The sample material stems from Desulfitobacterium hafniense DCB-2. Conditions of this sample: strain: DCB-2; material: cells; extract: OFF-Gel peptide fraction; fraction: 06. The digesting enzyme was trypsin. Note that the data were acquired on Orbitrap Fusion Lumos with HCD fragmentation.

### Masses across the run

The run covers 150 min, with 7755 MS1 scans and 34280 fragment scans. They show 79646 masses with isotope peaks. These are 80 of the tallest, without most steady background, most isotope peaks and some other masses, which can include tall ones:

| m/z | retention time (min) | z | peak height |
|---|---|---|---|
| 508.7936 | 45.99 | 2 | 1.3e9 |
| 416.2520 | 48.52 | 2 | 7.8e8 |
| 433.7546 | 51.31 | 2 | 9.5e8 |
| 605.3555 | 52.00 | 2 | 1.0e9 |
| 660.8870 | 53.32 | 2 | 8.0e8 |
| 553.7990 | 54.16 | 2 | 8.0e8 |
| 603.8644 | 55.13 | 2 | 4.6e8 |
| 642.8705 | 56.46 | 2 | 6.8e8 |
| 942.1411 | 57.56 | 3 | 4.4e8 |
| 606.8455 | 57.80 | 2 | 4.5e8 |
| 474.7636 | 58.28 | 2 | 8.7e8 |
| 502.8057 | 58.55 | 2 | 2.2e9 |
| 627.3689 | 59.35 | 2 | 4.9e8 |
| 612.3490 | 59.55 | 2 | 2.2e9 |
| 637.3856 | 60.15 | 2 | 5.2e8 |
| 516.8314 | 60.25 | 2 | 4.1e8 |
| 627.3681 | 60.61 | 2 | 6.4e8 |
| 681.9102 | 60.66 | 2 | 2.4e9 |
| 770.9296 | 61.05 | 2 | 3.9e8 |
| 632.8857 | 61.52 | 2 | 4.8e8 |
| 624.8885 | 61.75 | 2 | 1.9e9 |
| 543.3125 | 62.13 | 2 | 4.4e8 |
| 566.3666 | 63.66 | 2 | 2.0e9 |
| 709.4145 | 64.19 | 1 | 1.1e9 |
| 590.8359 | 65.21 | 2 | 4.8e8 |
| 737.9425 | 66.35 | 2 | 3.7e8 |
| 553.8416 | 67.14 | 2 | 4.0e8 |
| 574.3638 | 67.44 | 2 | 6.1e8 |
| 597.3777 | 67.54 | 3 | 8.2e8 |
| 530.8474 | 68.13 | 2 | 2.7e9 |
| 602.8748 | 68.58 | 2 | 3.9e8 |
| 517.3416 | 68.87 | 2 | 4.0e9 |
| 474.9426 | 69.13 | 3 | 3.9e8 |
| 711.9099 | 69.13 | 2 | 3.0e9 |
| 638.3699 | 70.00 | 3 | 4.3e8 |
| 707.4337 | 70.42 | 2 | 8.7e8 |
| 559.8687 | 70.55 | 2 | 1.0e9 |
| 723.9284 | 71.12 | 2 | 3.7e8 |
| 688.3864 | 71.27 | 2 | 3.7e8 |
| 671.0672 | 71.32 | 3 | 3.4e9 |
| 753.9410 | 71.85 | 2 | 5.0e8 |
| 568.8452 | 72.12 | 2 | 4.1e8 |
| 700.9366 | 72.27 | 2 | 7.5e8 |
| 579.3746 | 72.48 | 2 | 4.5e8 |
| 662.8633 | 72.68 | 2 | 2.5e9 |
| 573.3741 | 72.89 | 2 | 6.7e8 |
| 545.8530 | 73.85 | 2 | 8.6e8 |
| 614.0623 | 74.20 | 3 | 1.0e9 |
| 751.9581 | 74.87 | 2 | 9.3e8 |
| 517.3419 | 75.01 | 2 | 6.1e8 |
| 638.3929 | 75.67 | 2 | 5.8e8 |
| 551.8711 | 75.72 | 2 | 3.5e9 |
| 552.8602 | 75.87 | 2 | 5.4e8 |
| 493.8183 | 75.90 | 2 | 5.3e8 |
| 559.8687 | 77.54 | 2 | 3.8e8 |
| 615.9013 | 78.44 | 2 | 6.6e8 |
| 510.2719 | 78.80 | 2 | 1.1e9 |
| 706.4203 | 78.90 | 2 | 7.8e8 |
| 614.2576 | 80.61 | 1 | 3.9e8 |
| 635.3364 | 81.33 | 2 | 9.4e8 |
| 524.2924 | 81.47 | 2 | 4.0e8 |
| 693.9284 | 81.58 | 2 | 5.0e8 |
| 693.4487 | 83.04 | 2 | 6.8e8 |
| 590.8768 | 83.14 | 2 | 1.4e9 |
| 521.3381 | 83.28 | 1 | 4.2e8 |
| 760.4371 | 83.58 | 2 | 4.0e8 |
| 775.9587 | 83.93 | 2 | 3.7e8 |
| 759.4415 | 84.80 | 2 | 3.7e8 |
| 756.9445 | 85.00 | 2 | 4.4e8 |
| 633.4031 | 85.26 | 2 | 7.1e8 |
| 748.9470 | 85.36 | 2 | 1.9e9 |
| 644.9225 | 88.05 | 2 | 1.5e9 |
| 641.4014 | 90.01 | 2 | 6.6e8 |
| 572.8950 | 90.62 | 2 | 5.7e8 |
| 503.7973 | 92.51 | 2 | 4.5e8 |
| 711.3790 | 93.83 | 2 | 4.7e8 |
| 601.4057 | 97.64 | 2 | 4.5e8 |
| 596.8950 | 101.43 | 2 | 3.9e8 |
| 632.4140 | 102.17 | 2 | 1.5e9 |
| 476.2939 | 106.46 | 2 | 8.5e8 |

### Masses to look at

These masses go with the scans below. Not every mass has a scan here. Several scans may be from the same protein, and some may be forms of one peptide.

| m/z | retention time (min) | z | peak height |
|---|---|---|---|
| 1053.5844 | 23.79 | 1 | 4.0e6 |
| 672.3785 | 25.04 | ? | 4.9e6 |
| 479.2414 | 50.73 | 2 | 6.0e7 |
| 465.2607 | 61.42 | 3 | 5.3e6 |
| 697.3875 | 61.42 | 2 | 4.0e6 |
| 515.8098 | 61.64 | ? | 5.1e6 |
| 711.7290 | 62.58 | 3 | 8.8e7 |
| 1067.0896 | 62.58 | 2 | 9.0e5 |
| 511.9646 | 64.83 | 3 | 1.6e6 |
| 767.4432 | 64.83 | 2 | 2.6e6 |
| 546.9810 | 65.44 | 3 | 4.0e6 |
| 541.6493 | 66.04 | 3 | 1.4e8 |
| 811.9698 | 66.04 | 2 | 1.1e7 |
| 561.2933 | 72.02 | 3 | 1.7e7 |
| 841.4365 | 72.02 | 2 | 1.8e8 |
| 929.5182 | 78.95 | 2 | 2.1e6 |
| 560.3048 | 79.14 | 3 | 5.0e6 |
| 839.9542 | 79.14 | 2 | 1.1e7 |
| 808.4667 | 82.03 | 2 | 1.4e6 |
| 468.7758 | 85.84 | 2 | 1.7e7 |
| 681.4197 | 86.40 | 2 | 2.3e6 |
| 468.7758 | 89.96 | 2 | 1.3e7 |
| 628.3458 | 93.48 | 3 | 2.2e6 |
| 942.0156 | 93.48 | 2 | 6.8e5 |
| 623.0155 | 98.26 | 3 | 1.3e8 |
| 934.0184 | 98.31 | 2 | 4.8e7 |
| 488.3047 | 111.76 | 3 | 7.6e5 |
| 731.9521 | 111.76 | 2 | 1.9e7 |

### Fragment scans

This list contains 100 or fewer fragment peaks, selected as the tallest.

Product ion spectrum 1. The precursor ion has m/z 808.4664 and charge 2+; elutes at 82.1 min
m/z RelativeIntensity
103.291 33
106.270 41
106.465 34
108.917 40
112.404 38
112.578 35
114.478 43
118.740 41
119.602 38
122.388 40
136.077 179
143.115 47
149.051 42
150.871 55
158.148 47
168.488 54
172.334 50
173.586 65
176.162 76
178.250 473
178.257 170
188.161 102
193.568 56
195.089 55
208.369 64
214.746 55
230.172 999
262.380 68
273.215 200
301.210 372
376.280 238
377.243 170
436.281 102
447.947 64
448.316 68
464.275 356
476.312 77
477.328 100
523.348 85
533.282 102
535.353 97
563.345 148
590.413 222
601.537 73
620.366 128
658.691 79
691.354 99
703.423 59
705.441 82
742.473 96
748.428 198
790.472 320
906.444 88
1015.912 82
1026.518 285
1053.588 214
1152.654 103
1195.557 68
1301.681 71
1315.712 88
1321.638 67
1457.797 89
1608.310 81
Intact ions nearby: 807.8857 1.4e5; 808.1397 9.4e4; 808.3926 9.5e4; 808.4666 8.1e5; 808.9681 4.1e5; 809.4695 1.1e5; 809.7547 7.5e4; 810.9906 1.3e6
Candidate peptides:
#1 [TMT6plex]-AYVGQYDLTK[TMT6plex]	near certain
Explained peaks: 136.077 = immonium Y | 230.172 = whole tag | 273.215 = a1 | 301.210 = b1 | 376.280 = y1 | 436.281 = a2 | 464.275 = b2 | 477.328 = y2 | 535.353 = a3 | 563.345 = b3 | 590.413 = y3 | 620.366 = b4 | 705.441 = y4 | 748.428 = b5 | 1026.518 = b7 | 1053.588 = y7 | 1152.654 = y8 | 1315.712 = y9

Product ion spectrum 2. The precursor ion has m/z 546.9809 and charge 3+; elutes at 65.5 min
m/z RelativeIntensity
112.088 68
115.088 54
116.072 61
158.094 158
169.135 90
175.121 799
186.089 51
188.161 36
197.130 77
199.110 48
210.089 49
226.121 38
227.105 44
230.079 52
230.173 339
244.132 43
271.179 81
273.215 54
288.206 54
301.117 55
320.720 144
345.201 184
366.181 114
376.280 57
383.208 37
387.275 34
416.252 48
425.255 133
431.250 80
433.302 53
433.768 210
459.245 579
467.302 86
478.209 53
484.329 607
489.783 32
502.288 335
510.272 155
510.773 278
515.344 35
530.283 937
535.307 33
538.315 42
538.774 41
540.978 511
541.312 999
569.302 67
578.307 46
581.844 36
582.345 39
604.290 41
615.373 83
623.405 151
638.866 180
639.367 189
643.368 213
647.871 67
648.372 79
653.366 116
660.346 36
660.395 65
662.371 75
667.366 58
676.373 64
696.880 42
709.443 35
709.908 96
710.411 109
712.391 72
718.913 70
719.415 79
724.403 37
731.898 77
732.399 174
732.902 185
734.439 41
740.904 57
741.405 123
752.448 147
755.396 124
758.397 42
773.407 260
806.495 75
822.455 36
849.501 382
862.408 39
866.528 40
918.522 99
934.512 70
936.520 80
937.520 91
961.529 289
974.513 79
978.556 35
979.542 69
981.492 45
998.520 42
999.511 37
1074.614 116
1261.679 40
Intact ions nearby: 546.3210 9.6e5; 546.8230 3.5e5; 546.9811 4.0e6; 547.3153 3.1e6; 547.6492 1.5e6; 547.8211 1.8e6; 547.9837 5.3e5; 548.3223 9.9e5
Candidate peptides: none found

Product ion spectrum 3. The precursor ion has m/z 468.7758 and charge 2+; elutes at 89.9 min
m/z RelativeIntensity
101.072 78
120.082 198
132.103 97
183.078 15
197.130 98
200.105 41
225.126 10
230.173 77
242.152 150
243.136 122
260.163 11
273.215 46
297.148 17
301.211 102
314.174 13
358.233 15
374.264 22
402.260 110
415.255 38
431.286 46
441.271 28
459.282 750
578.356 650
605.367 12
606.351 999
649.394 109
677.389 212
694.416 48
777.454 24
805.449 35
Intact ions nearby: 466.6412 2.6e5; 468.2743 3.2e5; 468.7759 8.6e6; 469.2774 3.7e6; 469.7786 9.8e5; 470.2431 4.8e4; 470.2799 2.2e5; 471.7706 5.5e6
Candidate peptides:
#1 [TMT6plex]-ATGFAQL	near certain
Explained peaks: 101.072 = immonium Q | 120.082 = immonium F | 132.103 = y1 | 200.105 = AQ internal | 230.173 = whole tag | 242.152 = y2-H2O | 243.136 = y2-NH3 | 260.163 = y2 | 273.215 = a1 | 301.211 = b1 | 314.174 = y3-NH3 | 374.264 = a2 | 402.260 = b2 | 431.286 = a3 | 441.271 = b3-H2O | 459.282 = b3 | 578.356 = a4 | 606.351 = b4 | 649.394 = a5 | 677.389 = b5 | 777.454 = a6 | 805.449 = b6

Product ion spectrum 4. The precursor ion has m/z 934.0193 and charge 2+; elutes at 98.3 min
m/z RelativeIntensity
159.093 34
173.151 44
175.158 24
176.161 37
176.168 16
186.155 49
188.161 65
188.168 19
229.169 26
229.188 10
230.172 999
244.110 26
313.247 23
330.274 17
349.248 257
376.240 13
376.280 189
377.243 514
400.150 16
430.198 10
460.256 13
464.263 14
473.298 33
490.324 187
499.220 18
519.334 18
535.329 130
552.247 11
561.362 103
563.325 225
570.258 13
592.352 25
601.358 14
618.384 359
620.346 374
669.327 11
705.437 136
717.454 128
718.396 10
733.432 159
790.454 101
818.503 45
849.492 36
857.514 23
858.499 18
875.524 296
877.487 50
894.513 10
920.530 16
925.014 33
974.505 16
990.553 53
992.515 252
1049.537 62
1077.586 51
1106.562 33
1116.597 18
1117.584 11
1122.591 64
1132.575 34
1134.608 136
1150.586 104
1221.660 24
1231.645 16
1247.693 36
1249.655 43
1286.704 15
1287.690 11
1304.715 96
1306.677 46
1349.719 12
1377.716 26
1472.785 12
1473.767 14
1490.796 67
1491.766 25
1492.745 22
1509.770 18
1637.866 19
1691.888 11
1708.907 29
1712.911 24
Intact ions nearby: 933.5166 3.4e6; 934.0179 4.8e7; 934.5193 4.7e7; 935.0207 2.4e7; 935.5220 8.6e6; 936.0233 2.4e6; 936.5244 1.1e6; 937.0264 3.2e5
Candidate peptides:
#1 [TMT6plex]-FWGLGSDGTVGANK[TMT6plex]	near certain
Explained peaks: 159.093 = immonium W | 230.172 = whole tag | 244.110 = WG internal | 349.248 = a1 | 376.280 = y1 | 377.243 = b1 | 473.298 = y2-NH3 | 490.324 = y2 | 535.329 = a2 | 561.362 = y3 | 563.325 = b2 | 592.352 = a3 | 601.358 = y4-NH3 | 618.384 = y4 | 620.346 = b3 | 705.437 = a4 | 717.454 = y5 | 733.432 = b4 | 790.454 = b5 | 818.503 = y6 | 849.492 = a6 | 857.514 = y7-H2O | 858.499 = y7-NH3 | 875.524 = y7 | 877.487 = b6 | 925.014 = parent-H2O²⁺ | 974.505 = b7-H2O | 990.553 = y8 | 992.515 = b7 | 1049.537 = b8 | 1077.586 = y9 | 1116.597 = y10-H2O | 1117.584 = y10-NH3 | 1122.591 = a9 | 1132.575 = b9-H2O | 1134.608 = y10 | 1150.586 = b9 | 1221.660 = a10 | 1231.645 = b10-H2O | 1247.693 = y11 | 1249.655 = b10 | 1286.704 = y12-H2O | 1287.690 = y12-NH3 | 1304.715 = y12 | 1306.677 = b11 | 1349.719 = a12 | 1377.716 = b12 | 1472.785 = y13-H2O | 1473.767 = y13-NH3 | 1490.796 = y13 | 1491.766 = b13

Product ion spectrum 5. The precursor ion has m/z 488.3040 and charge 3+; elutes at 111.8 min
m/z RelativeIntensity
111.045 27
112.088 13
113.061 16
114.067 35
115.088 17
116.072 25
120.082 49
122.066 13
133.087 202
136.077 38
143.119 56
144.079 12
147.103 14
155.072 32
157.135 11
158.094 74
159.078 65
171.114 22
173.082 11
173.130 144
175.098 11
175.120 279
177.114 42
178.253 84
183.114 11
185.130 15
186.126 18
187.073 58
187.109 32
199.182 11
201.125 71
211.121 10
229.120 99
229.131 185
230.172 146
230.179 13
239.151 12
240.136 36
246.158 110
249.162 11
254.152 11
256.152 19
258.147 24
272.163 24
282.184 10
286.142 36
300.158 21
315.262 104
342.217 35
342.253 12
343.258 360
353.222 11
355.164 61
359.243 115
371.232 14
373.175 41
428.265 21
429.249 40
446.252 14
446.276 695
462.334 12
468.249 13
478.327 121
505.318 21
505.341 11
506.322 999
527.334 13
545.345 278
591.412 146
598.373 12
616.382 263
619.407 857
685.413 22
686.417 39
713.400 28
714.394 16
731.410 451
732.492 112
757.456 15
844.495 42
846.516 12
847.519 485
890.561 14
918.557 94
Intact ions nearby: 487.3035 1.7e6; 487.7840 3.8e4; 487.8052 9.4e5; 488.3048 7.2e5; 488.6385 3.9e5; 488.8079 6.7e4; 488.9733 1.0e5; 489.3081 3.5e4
Candidate peptides:
#1 [TMT6plex]-LYIIDAVSIAR	near certain
Explained peaks: 112.088 = immonium R-NH3 | 136.077 = immonium Y | 143.119 = AV-CO internal | 157.135 = IA-CO internal | 158.094 = y1-NH3 | 159.078 = DA-CO internal | 171.114 = AV internal | 173.130 = SI-CO internal | 175.120 = y1 | 183.114 = SI-H2O internal | 185.130 = IA internal | 187.073 = DA internal | 187.109 = VS internal | 201.125 = SI internal | 229.120 = ID internal | 229.131 = y2-NH3 | 230.172 = whole tag | 240.136 = AVS-H2O internal | 246.158 = y2 | 254.152 = SIA-H2O internal | 258.147 = AVS internal | 272.163 = SIA internal | 286.142 = DAV internal | 300.158 = IDA internal | 315.262 = a1 | 342.217 = y3-NH3 | 343.258 = b1 | 359.243 = y3 | 371.232 = AVSI internal | 373.175 = DAVS internal | 428.265 = y4-H2O | 429.249 = y4-NH3 | 446.276 = y4 | 478.327 = a2 | 506.322 = b2 | 527.334 = y5-H2O | 545.345 = y5 | 591.412 = a3 | 598.373 = y6-H2O | 616.382 = y6 | 619.407 = b3 | 713.400 = y7-H2O | 731.410 = y7 | 732.492 = b4 | 844.495 = y8 | 847.519 = b5 | 890.561 = a6 | 918.557 = b6

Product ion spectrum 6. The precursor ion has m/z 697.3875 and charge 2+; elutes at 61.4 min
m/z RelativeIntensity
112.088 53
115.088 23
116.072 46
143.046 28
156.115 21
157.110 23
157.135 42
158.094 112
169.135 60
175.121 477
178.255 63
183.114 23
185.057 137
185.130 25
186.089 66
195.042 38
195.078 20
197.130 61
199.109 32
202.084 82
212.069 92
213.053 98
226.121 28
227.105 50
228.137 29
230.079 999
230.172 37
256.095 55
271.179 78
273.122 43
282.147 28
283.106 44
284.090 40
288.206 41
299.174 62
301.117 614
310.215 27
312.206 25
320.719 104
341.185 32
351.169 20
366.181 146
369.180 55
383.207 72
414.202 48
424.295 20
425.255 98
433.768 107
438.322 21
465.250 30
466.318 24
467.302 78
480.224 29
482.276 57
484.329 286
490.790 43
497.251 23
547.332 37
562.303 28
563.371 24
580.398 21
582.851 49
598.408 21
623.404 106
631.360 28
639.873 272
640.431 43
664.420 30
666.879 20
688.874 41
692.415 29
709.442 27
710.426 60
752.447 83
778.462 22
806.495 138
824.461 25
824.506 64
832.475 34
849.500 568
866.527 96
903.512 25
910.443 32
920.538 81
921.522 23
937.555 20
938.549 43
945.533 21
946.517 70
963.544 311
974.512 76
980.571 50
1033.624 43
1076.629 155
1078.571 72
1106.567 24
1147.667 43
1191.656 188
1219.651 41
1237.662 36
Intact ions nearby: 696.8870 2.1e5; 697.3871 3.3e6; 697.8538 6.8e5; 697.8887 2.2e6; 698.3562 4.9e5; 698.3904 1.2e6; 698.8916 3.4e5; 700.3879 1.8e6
Candidate peptides:
#1 DNALNPERPVLR	near certain
Explained peaks: 112.088 = immonium R-NH3 | 157.110 = y1-H2O | 157.135 = AL-CO internal | 158.094 = y1-NH3 | 169.135 = PV-CO internal | 175.121 = y1 | 185.130 = AL internal | 186.089 = NA internal | 197.130 = PV internal | 199.109 = PE-CO internal | 202.084 = a2 | 212.069 = b2-H2O | 213.053 = b2-NH3 | 227.105 = PE internal | 228.137 = LN internal | 230.079 = b2 | 271.179 = y2-NH3 | 273.122 = a3 | 283.106 = b3-H2O | 284.090 = b3-NH3 | 288.206 = y2 | 299.174 = NAL internal | 301.117 = b3 | 310.215 = PVL internal | 383.207 = PER internal | 414.202 = b4 | 425.255 = y7-NH3²⁺ | 433.768 = y7²⁺ | 466.318 = y4-H2O | 467.302 = y4-NH3 | 482.276 = y8-NH3²⁺ | 484.329 = y4 | 490.790 = y8²⁺ | 497.251 = NPER internal | 547.332 = y9²⁺ | 582.851 = y10²⁺ | 623.404 = y5-NH3 | 631.360 = y11-NH3²⁺ | 639.873 = y11²⁺ | 640.431 = y5 | 688.874 = parent-NH3²⁺ | 692.415 = PERPVL internal | 752.447 = y6-NH3 | 849.500 = y7-NH3 | 866.527 = y7 | 910.443 = b8 | 963.544 = y8-NH3 | 980.571 = y8 | 1076.629 = y9-NH3 | 1078.571 = a10 | 1106.567 = b10 | 1147.667 = y10-NH3 | 1191.656 = a11 | 1219.651 = b11

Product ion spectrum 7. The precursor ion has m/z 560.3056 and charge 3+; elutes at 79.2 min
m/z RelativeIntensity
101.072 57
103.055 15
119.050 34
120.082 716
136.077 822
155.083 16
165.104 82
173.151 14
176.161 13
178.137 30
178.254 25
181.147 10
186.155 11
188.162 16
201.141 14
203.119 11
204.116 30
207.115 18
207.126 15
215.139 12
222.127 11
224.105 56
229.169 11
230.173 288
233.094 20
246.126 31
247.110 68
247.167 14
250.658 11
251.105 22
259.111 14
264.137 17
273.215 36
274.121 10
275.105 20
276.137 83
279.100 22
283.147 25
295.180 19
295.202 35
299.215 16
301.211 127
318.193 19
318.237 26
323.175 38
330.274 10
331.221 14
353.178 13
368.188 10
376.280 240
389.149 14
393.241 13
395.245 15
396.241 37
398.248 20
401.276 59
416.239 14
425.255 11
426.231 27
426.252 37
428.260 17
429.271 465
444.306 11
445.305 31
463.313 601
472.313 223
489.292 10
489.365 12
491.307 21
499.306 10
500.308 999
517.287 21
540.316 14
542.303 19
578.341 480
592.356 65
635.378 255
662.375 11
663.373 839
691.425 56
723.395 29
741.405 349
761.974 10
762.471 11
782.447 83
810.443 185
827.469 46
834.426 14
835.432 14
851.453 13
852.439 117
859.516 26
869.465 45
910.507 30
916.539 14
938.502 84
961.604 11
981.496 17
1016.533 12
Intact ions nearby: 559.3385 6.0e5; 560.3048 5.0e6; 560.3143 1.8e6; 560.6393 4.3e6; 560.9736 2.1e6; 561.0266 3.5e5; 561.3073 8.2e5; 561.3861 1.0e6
Candidate peptides:
#1 [TMT6plex]-AQAYFQYDSK[TMT6plex]	near certain
Explained peaks: 101.072 = immonium Q | 120.082 = immonium F | 136.077 = immonium Y | 230.173 = whole tag | 251.105 = YD-CO internal | 273.215 = a1 | 276.137 = FQ internal | 279.100 = YD internal | 301.211 = b1 | 376.280 = y1 | 401.276 = a2 | 426.231 = y5-H2O²⁺ | 429.271 = b2 | 445.305 = y2-H2O | 463.313 = y2 | 472.313 = a3 | 500.308 = b3 | 578.341 = y3 | 635.378 = a4 | 663.373 = b4 | 723.395 = y4-H2O | 741.405 = y4 | 782.447 = a5 | 810.443 = b5 | 851.453 = y5-H2O | 852.439 = y5-NH3 | 869.465 = y5 | 910.507 = a6 | 938.502 = b6 | 1016.533 = y6

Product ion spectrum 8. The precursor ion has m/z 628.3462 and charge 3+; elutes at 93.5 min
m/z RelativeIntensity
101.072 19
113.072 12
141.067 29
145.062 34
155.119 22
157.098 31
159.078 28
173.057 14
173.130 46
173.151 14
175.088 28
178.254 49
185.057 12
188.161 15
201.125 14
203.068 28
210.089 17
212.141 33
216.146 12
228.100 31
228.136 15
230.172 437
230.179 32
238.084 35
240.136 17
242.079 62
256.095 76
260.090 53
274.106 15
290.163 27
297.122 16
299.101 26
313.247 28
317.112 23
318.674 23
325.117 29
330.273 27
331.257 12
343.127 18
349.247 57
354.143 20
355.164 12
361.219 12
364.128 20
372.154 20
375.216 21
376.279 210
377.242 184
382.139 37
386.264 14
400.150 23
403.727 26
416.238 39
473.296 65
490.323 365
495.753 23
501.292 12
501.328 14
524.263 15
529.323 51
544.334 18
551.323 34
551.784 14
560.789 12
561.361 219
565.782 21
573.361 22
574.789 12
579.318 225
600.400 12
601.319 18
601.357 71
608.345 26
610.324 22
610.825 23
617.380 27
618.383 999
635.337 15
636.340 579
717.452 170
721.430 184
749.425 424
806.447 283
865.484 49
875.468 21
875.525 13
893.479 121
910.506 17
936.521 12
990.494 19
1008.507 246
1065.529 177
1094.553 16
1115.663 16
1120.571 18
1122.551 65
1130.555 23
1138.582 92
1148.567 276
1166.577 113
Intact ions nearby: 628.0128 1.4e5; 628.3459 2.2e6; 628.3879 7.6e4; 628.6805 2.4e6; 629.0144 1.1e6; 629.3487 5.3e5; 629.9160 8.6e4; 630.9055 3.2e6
Relative to scan 4, the neutral mass is about 15.99 Da heavier. Shared peaks include that scan's b1, y1, y2, y3, y4, y5 and y7. Moved by the same mass: scan 4's b2 to 579.318, b3 to 636.340, b4 to 749.425, b5 to 806.447, b6 to 893.479.
Candidate peptides:
#1 [TMT6plex]-FW[Oxidation]GLGSDGTVGANK[TMT6plex]	very likely
Explained peaks: 141.067 = GT-H2O internal | 145.062 = GS internal | 157.098 = VG internal | 159.078 = GT internal | 173.057 = DG internal | 173.130 = TV-CO internal | 185.057 = SD-H2O internal | 201.125 = TV internal | 203.068 = SD internal | 228.136 = GLG internal | 230.172 = whole tag | 242.079 = GSD-H2O internal | 256.095 = DGT-H2O internal | 260.090 = GSD internal | 274.106 = DGT internal | 317.112 = GSDG internal | 349.247 = a1 | 376.279 = y1 | 377.242 = b1 | 473.296 = y2-NH3 | 490.323 = y2 | 544.334 = y3-NH3 | 551.323 = a2 | 561.361 = y3 | 579.318 = b2 | 601.357 = y4-NH3 | 608.345 = a3 | 618.383 = y4 | 636.340 = b3 | 717.452 = y5 | 721.430 = a4 | 749.425 = b4 | 806.447 = b5 | 865.484 = a6 | 875.468 = b6-H2O | 875.525 = y7 | 893.479 = b6 | 990.494 = b7-H2O | 1008.507 = b7 | 1065.529 = b8 | 1138.582 = a9 | 1148.567 = b9-H2O | 1166.577 = b9

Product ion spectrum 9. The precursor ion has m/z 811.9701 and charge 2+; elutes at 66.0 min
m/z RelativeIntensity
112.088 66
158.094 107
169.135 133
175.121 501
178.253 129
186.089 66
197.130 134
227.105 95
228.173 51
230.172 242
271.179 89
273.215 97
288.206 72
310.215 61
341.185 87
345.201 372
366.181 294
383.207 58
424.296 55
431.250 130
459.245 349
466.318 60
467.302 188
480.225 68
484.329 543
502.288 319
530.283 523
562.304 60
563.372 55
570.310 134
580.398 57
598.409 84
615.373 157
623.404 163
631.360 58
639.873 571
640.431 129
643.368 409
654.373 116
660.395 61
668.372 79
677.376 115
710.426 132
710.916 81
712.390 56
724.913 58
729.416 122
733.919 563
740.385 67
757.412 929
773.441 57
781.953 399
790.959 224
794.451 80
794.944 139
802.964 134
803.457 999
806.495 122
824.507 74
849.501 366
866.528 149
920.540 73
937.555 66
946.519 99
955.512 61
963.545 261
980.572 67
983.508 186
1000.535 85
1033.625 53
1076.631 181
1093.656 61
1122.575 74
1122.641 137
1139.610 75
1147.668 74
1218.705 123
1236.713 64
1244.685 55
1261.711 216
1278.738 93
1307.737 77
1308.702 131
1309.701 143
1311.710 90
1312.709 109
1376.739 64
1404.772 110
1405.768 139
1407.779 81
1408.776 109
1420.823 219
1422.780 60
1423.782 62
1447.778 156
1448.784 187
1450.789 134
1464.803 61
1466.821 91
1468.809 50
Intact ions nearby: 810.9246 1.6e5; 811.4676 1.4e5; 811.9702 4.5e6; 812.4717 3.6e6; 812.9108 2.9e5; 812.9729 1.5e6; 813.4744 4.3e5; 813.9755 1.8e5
Against scan 6, the neutral mass is about 229.17 Da heavier. The peaks in common include that scan's y1, y2, y4, y5, y7, y8 and y11²⁺. Shifted by that mass: that scan's b2 to 459.245, b3 to 530.283, b4 to 643.368, b8 to 1139.610.
Candidate peptides:
#1 [TMT6plex]-DNALNPERPVLR	near certain
Explained peaks: 112.088 = immonium R-NH3 | 158.094 = y1-NH3 | 169.135 = PV-CO internal | 175.121 = y1 | 186.089 = NA internal | 197.130 = PV internal | 227.105 = PE internal | 230.172 = whole tag | 271.179 = y2-NH3 | 288.206 = y2 | 310.215 = PVL internal | 345.201 = b1 | 383.207 = PER internal | 431.250 = a2 | 459.245 = b2 | 466.318 = y4-H2O | 467.302 = y4-NH3 | 484.329 = y4 | 502.288 = a3 | 530.283 = b3 | 570.310 = b8²⁺ | 615.373 = a4 | 623.404 = y5-NH3 | 631.360 = y11-NH3²⁺ | 639.873 = y11²⁺ | 640.431 = y5 | 643.368 = b4 | 668.372 = b10²⁺ | 724.913 = b11²⁺ | 729.416 = a5 | 740.385 = b5-NH3 | 757.412 = b5 | 802.964 = parent-H2O²⁺ | 803.457 = parent-NH3²⁺ | 849.501 = y7-NH3 | 866.528 = y7 | 955.512 = a7 | 963.545 = y8-NH3 | 980.572 = y8 | 983.508 = b7 | 1076.631 = y9-NH3 | 1093.656 = y9 | 1122.575 = b8-NH3 | 1139.610 = b8 | 1147.668 = y10-NH3 | 1261.711 = y11-NH3 | 1278.738 = y11

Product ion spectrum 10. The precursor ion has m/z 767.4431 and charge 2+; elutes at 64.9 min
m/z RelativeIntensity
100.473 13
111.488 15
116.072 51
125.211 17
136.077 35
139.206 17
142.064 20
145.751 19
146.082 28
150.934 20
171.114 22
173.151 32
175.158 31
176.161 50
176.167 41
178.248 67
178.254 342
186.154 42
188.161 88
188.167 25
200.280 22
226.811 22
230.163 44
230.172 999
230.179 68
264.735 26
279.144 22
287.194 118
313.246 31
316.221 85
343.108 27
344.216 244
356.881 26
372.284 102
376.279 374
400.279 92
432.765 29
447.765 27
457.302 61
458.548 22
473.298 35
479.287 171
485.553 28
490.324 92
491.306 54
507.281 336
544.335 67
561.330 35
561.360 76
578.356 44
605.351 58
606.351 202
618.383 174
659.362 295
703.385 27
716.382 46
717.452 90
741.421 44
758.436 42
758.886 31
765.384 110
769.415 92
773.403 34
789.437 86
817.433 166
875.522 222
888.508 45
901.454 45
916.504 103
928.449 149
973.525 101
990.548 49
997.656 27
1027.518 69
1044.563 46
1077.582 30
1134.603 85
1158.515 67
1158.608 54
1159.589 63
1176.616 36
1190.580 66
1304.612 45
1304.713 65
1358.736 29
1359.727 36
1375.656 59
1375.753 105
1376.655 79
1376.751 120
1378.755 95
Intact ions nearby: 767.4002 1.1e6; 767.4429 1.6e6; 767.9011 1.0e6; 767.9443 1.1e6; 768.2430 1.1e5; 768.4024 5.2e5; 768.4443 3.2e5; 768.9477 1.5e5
Against scan 4, this peptide measures about 333.15 Da lighter. Recurring here: that scan's y2, y3, y4, y5, y7, y8, y9 and y10. Shifted by that mass: that scan's b3 to 287.194 (b1 here), b4 to 400.279 (b2 here), b5 to 457.302 (b3 here), b6 to 544.335 (b4 here), b7 to 659.362 (b5 here).
Candidate peptides:
#1 [TMT6plex]-GLGSDGTVGANK[TMT6plex]	near certain
Explained peaks: 230.172 = whole tag | 287.194 = b1 | 372.284 = a2 | 376.279 = y1 | 400.279 = b2 | 457.302 = b3 | 473.298 = y2-NH3 | 490.324 = y2 | 544.335 = b4 | 561.360 = y3 | 618.383 = y4 | 659.362 = b5 | 716.382 = b6 | 717.452 = y5 | 758.436 = parent-H2O²⁺ | 789.437 = a7 | 817.433 = b7 | 875.522 = y7 | 888.508 = a8 | 916.504 = b8 | 973.525 = b9 | 990.548 = y8 | 1044.563 = b10 | 1077.582 = y9 | 1134.603 = y10 | 1158.608 = b11

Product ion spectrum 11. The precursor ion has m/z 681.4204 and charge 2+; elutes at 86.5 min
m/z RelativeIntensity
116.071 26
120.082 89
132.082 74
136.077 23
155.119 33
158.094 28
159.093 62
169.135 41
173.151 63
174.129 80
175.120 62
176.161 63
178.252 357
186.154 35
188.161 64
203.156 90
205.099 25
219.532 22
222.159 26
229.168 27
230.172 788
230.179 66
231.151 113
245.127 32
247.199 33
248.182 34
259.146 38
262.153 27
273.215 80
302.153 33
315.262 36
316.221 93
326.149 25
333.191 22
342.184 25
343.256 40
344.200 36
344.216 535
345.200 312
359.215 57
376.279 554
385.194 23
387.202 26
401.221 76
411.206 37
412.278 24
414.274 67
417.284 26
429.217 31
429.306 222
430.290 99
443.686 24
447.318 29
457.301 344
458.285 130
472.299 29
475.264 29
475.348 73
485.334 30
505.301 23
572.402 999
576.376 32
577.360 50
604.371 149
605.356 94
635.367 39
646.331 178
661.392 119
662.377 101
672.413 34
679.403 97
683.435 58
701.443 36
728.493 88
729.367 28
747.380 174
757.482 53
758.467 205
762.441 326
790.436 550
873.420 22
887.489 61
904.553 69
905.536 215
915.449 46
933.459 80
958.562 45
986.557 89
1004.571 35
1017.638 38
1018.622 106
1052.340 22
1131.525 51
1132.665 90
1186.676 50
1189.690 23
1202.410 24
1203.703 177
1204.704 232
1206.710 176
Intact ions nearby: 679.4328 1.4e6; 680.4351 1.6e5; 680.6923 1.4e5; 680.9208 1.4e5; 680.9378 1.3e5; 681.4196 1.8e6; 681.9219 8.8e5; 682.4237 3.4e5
Candidate peptides:
#1 [TMT6plex]-NIFGQ[Deamidated]PVK[TMT6plex]	near certain
Explained peaks: 120.082 = immonium F | 205.099 = FG internal | 230.172 = whole tag | 316.221 = a1 | 344.216 = b1 | 376.279 = y1 | 429.306 = a2 | 457.301 = b2 | 475.348 = y2 | 572.402 = y3 | 576.376 = a3 | 604.371 = b3 | 661.392 = b4 | 672.413 = parent-H2O²⁺ | 683.435 = y4-H2O | 701.443 = y4 | 758.467 = y5 | 762.441 = a5 | 790.436 = b5 | 887.489 = b6 | 905.536 = y6 | 958.562 = a7 | 986.557 = b7 | 1018.622 = y7

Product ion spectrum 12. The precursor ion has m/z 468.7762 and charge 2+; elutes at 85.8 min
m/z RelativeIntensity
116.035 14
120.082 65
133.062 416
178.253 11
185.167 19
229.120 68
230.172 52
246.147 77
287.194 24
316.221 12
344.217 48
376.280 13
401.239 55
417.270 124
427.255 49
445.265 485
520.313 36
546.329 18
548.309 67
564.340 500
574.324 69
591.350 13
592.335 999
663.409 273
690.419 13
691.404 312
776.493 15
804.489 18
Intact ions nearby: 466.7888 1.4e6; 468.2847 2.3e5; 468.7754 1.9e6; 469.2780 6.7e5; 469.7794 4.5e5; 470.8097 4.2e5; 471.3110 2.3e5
Candidate peptides:
#1 [TMT6plex]-GGTFVLN	near certain
Explained peaks: 116.035 = y1-NH3 | 120.082 = immonium F | 133.062 = y1 | 229.120 = y2-NH3 | 230.172 = whole tag | 246.147 = y2 | 287.194 = b1 | 316.221 = a2 | 344.217 = b2 | 417.270 = a3 | 427.255 = b3-H2O | 445.265 = b3 | 564.340 = a4 | 574.324 = b4-H2O | 592.335 = b4 | 663.409 = a5 | 691.404 = b5 | 776.493 = a6 | 804.489 = b6

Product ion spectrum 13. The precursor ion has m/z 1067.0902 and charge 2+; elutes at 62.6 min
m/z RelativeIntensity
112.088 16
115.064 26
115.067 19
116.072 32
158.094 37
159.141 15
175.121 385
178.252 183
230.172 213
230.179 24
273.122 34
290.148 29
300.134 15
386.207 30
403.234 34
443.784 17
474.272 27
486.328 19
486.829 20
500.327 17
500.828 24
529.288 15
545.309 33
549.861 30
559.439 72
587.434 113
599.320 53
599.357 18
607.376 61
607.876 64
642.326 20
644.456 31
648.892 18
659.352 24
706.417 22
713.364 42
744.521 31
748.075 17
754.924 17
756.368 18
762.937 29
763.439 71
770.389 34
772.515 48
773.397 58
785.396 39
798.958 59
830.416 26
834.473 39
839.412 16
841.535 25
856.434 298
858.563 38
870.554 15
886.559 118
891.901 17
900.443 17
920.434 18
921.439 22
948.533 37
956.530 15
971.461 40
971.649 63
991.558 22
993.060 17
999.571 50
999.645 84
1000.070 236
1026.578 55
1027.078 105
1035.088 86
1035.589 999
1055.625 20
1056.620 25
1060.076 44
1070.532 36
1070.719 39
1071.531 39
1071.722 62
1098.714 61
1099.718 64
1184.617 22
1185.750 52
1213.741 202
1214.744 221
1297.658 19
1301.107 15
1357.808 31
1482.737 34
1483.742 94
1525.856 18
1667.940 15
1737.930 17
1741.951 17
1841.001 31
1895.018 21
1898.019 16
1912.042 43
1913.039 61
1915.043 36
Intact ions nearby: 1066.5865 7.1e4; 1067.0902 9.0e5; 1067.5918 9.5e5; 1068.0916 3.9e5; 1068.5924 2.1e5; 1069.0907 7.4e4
Candidate peptides:
#1 [TMT6plex]-K[TMT6plex]GQNIVDM[Oxidation]NNAAIDR	near certain
Explained peaks: 112.088 = immonium R-NH3 | 158.094 = y1-NH3 | 175.121 = y1 | 230.172 = whole tag | 273.122 = y2-NH3 | 290.148 = y2 | 300.134 = GQN internal | 386.207 = y3-NH3 | 403.234 = y3 | 474.272 = y4 | 545.309 = y5 | 559.439 = a1 | 587.434 = b1 | 607.376 = b7²⁺ | 607.876 = b7²⁺ iso1 | 642.326 = y6-NH3 | 644.456 = b2 | 659.352 = y6 | 744.521 = a3 | 756.368 = y7-NH3 | 772.515 = b3 | 773.397 = y7 | 856.434 = y8-CH4SO | 858.563 = a4 | 886.559 = b4 | 920.434 = y8 | 971.461 = y9-CH4SO | 971.649 = a5 | 999.645 = b5 | 1035.088 = parent-CH4SO²⁺ | 1070.532 = y10-CH4SO | 1070.719 = a6 | 1071.531 = y10-CH4SO iso1 | 1098.714 = b6 | 1099.718 = b6 iso1 | 1185.750 = a7 | 1213.741 = b7 | 1214.744 = b7 iso1 | 1297.658 = y12-CH4SO | 1482.737 = y14-CH4SO

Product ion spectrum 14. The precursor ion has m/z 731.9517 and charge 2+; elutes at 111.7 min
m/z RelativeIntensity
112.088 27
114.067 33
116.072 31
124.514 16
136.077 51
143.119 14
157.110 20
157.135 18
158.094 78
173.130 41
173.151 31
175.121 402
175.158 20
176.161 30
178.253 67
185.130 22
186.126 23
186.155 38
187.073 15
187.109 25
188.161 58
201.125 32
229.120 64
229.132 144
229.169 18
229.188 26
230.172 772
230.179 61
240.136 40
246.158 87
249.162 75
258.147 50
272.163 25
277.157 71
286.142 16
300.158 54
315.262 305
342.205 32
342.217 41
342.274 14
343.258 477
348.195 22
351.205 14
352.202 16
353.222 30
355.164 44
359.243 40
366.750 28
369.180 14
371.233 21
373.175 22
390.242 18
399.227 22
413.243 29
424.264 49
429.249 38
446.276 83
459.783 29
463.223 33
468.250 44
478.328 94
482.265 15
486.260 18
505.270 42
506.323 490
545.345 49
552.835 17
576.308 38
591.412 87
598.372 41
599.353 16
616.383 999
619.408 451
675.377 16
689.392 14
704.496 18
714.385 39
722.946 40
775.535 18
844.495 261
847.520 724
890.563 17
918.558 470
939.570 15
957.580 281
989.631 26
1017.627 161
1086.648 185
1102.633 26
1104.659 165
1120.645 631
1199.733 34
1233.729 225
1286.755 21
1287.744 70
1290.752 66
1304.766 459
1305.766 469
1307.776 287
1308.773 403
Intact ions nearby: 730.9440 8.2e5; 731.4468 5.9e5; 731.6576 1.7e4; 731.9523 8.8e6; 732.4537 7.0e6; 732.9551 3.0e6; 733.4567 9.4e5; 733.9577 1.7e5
Same neutral mass as scan 5, at another charge and at about the same time. Recurring here: that scan's b6, y1, y2, y3, y4, y5, y6 and y8.
Candidate peptides:
#1 [TMT6plex]-LYIIDAVSIAR	near certain
Explained peaks: 112.088 = immonium R-NH3 | 136.077 = immonium Y | 157.110 = y1-H2O | 157.135 = IA-CO internal | 158.094 = y1-NH3 | 173.130 = SI-CO internal | 175.121 = y1 | 185.130 = IA internal | 187.073 = DA internal | 187.109 = VS internal | 201.125 = SI internal | 229.120 = ID internal | 229.132 = y2-NH3 | 230.172 = whole tag | 240.136 = AVS-H2O internal | 246.158 = y2 | 249.162 = YI-CO internal | 258.147 = AVS internal | 272.163 = SIA internal | 277.157 = YI internal | 286.142 = DAV internal | 300.158 = IDA internal | 315.262 = a1 | 342.205 = IID internal | 342.217 = y3-NH3 | 343.258 = b1 | 359.243 = y3 | 371.233 = AVSI internal | 373.175 = DAVS internal | 390.242 = YII internal | 399.227 = IDAV internal | 413.243 = IIDA internal | 429.249 = y4-NH3 | 446.276 = y4 | 478.328 = a2 | 505.270 = YIID internal | 506.323 = b2 | 545.345 = y5 | 591.412 = a3 | 598.372 = y6-H2O | 599.353 = y6-NH3 | 616.383 = y6 | 619.408 = b3 | 714.385 = y7-NH3 | 722.946 = parent-H2O²⁺ | 844.495 = y8 | 847.520 = b5 | 890.563 = a6 | 918.558 = b6 | 939.570 = y9-H2O | 957.580 = y9 | 989.631 = a7 | 1017.627 = b7 | 1086.648 = b8-H2O | 1102.633 = y10-H2O | 1104.659 = b8 | 1120.645 = y10 | 1199.733 = b9-H2O

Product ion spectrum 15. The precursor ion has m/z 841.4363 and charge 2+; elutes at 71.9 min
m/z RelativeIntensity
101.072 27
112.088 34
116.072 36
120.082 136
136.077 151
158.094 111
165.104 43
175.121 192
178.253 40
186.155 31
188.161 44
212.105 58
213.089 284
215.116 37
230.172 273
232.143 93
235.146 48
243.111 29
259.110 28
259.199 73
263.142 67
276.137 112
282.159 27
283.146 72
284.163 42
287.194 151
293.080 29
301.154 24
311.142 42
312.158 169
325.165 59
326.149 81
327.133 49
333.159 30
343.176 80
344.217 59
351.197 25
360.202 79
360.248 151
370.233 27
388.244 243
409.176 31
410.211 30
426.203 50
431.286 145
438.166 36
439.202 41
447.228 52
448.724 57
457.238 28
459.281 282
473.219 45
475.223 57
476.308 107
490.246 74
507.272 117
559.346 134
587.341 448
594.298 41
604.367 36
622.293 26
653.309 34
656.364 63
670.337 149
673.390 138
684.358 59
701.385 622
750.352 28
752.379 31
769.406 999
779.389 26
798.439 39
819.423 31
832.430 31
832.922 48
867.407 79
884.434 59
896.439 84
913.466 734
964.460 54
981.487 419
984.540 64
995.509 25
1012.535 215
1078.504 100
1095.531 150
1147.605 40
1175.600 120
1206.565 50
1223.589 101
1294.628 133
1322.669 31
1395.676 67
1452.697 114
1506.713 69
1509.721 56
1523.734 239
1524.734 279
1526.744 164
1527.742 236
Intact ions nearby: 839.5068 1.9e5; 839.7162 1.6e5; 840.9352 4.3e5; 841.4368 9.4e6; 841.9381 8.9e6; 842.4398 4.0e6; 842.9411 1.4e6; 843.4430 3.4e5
Candidate peptides:
#1 [TMT6plex]-GTAQNPDVYFQGR	near certain
Explained peaks: 101.072 = immonium Q | 112.088 = immonium R-NH3 | 120.082 = immonium F | 136.077 = immonium Y | 158.094 = y1-NH3 | 175.121 = y1 | 212.105 = NP internal | 213.089 = PD internal | 215.116 = y2-NH3 | 230.172 = whole tag | 232.143 = y2 | 235.146 = VY-CO internal | 243.111 = QN internal | 259.199 = a1 | 263.142 = VY internal | 276.137 = FQ internal | 283.146 = YF-CO internal | 287.194 = b1 | 301.154 = TAQ internal | 311.142 = YF internal | 312.158 = PDV internal | 327.133 = NPD internal | 333.159 = FQG internal | 343.176 = y3-NH3 | 360.202 = y3 | 360.248 = a2 | 370.233 = b2-H2O | 388.244 = b2 | 410.211 = VYF internal | 426.203 = NPDV internal | 431.286 = a3 | 439.202 = YFQ internal | 459.281 = b3 | 475.223 = PDVY internal | 490.246 = y4-NH3 | 507.272 = y4 | 559.346 = a4 | 587.341 = b4 | 622.293 = PDVYF internal | 653.309 = y5-NH3 | 670.337 = y5 | 673.390 = a5 | 684.358 = b5-NH3 | 701.385 = b5 | 750.352 = PDVYFQ internal | 752.379 = y6-NH3 | 769.406 = y6 | 798.439 = b6 | 832.430 = parent-H2O²⁺ | 832.922 = parent-NH3²⁺ | 867.407 = y7-NH3 | 884.434 = y7 | 896.439 = b7-NH3 | 913.466 = b7 | 964.460 = y8-NH3 | 981.487 = y8 | 984.540 = a8 | 995.509 = b8-NH3 | 1012.535 = b8 | 1078.504 = y9-NH3 | 1095.531 = y9 | 1147.605 = a9 | 1175.600 = b9 | 1206.565 = y10-NH3 | 1223.589 = y10 | 1294.628 = y11 | 1322.669 = b10 | 1395.676 = y12

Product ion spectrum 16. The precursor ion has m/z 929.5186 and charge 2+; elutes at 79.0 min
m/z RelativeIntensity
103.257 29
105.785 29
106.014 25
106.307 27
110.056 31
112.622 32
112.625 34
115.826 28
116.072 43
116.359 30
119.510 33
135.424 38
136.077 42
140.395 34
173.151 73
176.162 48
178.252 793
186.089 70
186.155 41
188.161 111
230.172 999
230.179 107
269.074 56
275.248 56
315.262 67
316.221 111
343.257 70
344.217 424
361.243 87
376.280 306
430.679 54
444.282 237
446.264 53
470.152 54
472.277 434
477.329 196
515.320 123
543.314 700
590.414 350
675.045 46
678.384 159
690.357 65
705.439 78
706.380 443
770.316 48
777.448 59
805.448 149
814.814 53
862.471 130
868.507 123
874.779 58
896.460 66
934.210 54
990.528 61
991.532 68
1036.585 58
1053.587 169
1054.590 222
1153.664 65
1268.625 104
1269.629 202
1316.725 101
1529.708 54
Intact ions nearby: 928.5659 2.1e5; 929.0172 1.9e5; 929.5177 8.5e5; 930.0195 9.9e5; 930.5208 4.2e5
Relative to scan 1, this peptide measures about 242.10 Da heavier. Recurring here: scan 1's y1, y2, y3, y4 and y7. Shifted by that mass: scan 1's b1 to 543.314 (b3 here), b2 to 706.380 (b4 here), b3 to 805.448 (b5 here), b4 to 862.471 (b6 here), b5 to 990.528 (b7 here).
Candidate peptides:
#1 [TMT6plex]-NQAYVGQYDLTK[TMT6plex]	near certain
Explained peaks: 136.077 = immonium Y | 186.089 = GQ internal | 230.172 = whole tag | 316.221 = a1 | 344.217 = b1 | 376.280 = y1 | 444.282 = a2 | 472.277 = b2 | 477.329 = y2 | 515.320 = a3 | 543.314 = b3 | 590.414 = y3 | 678.384 = a4 | 705.439 = y4 | 706.380 = b4 | 777.448 = a5 | 805.448 = b5 | 862.471 = b6 | 868.507 = y5 | 990.528 = b7 | 991.532 = b7 iso1 | 1053.587 = y7 | 1054.590 = y7 iso1 | 1268.625 = b9

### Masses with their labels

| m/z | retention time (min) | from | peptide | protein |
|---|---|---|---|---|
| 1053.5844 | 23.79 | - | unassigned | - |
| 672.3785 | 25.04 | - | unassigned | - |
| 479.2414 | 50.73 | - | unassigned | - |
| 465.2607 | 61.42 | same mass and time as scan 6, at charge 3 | DNALNPERPVLR | Pyruvate:ferredoxin oxidoreductase (B8FY18) |
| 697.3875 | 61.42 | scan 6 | DNALNPERPVLR | Pyruvate:ferredoxin oxidoreductase (B8FY18) |
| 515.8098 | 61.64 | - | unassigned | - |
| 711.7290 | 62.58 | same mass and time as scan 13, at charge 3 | [TMT6plex]-K[TMT6plex]GQNIVDM[Oxidation]NNAAIDR | Pyruvate:ferredoxin oxidoreductase (B8FY18) |
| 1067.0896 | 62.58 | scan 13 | [TMT6plex]-K[TMT6plex]GQNIVDM[Oxidation]NNAAIDR | Pyruvate:ferredoxin oxidoreductase (B8FY18) |
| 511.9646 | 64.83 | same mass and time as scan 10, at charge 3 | [TMT6plex]-GLGSDGTVGANK[TMT6plex] | Pyruvate:ferredoxin oxidoreductase (B8FY18) |
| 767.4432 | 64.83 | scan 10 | [TMT6plex]-GLGSDGTVGANK[TMT6plex] | Pyruvate:ferredoxin oxidoreductase (B8FY18) |
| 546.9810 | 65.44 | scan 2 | unassigned | - |
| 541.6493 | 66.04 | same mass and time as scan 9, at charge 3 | [TMT6plex]-DNALNPERPVLR | Pyruvate:ferredoxin oxidoreductase (B8FY18) |
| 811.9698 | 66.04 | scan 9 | [TMT6plex]-DNALNPERPVLR | Pyruvate:ferredoxin oxidoreductase (B8FY18) |
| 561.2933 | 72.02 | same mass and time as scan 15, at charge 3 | [TMT6plex]-GTAQNPDVYFQGR | Pyruvate:ferredoxin oxidoreductase (B8FY18) |
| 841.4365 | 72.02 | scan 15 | [TMT6plex]-GTAQNPDVYFQGR | Pyruvate:ferredoxin oxidoreductase (B8FY18) |
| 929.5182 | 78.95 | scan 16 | [TMT6plex]-NQAYVGQYDLTK[TMT6plex] | Pyruvate:ferredoxin oxidoreductase (B8FY18) |
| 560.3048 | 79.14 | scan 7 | [TMT6plex]-AQAYFQYDSK[TMT6plex] | Pyruvate:ferredoxin oxidoreductase (B8FY18) |
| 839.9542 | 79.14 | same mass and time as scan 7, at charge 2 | [TMT6plex]-AQAYFQYDSK[TMT6plex] | Pyruvate:ferredoxin oxidoreductase (B8FY18) |
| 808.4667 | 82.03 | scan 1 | [TMT6plex]-AYVGQYDLTK[TMT6plex] | Pyruvate:ferredoxin oxidoreductase (B8FY18) |
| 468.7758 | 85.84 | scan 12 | [TMT6plex]-GGTFVLN | Pyruvate:ferredoxin oxidoreductase (B8FY18) |
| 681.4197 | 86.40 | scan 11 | [TMT6plex]-NIFGQ[Deamidated]PVK[TMT6plex] | Pyruvate:ferredoxin oxidoreductase (B8FY18) |
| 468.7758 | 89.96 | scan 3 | [TMT6plex]-ATGFAQL | Pyruvate:ferredoxin oxidoreductase (B8FY18) |
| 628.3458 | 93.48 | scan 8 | [TMT6plex]-FW[Oxidation]GLGSDGTVGANK[TMT6plex] | Pyruvate:ferredoxin oxidoreductase (B8FY18) |
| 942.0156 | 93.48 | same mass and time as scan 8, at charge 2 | [TMT6plex]-FW[Oxidation]GLGSDGTVGANK[TMT6plex] | Pyruvate:ferredoxin oxidoreductase (B8FY18) |
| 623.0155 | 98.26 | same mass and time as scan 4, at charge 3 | [TMT6plex]-FWGLGSDGTVGANK[TMT6plex] | Pyruvate:ferredoxin oxidoreductase (B8FY18) |
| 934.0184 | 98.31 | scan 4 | [TMT6plex]-FWGLGSDGTVGANK[TMT6plex] | Pyruvate:ferredoxin oxidoreductase (B8FY18) |
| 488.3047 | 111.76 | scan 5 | [TMT6plex]-LYIIDAVSIAR | Pyruvate:ferredoxin oxidoreductase (B8FY18) |
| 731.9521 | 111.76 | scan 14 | [TMT6plex]-LYIIDAVSIAR | Pyruvate:ferredoxin oxidoreductase (B8FY18) |

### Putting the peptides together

- Scans 1, 3, 4, 5, 6, 7, 8, 9, 10, 11, 12, 13, 14, 15 and 16: 12 peptides of Pyruvate:ferredoxin oxidoreductase (Dhaf_0054, B8FY18). These scans cover residues 49-56, 134-140, 204-228, 420-433, 447-456, 489-500, 505-511, 538-548 and 591-605 of its 1176 residues.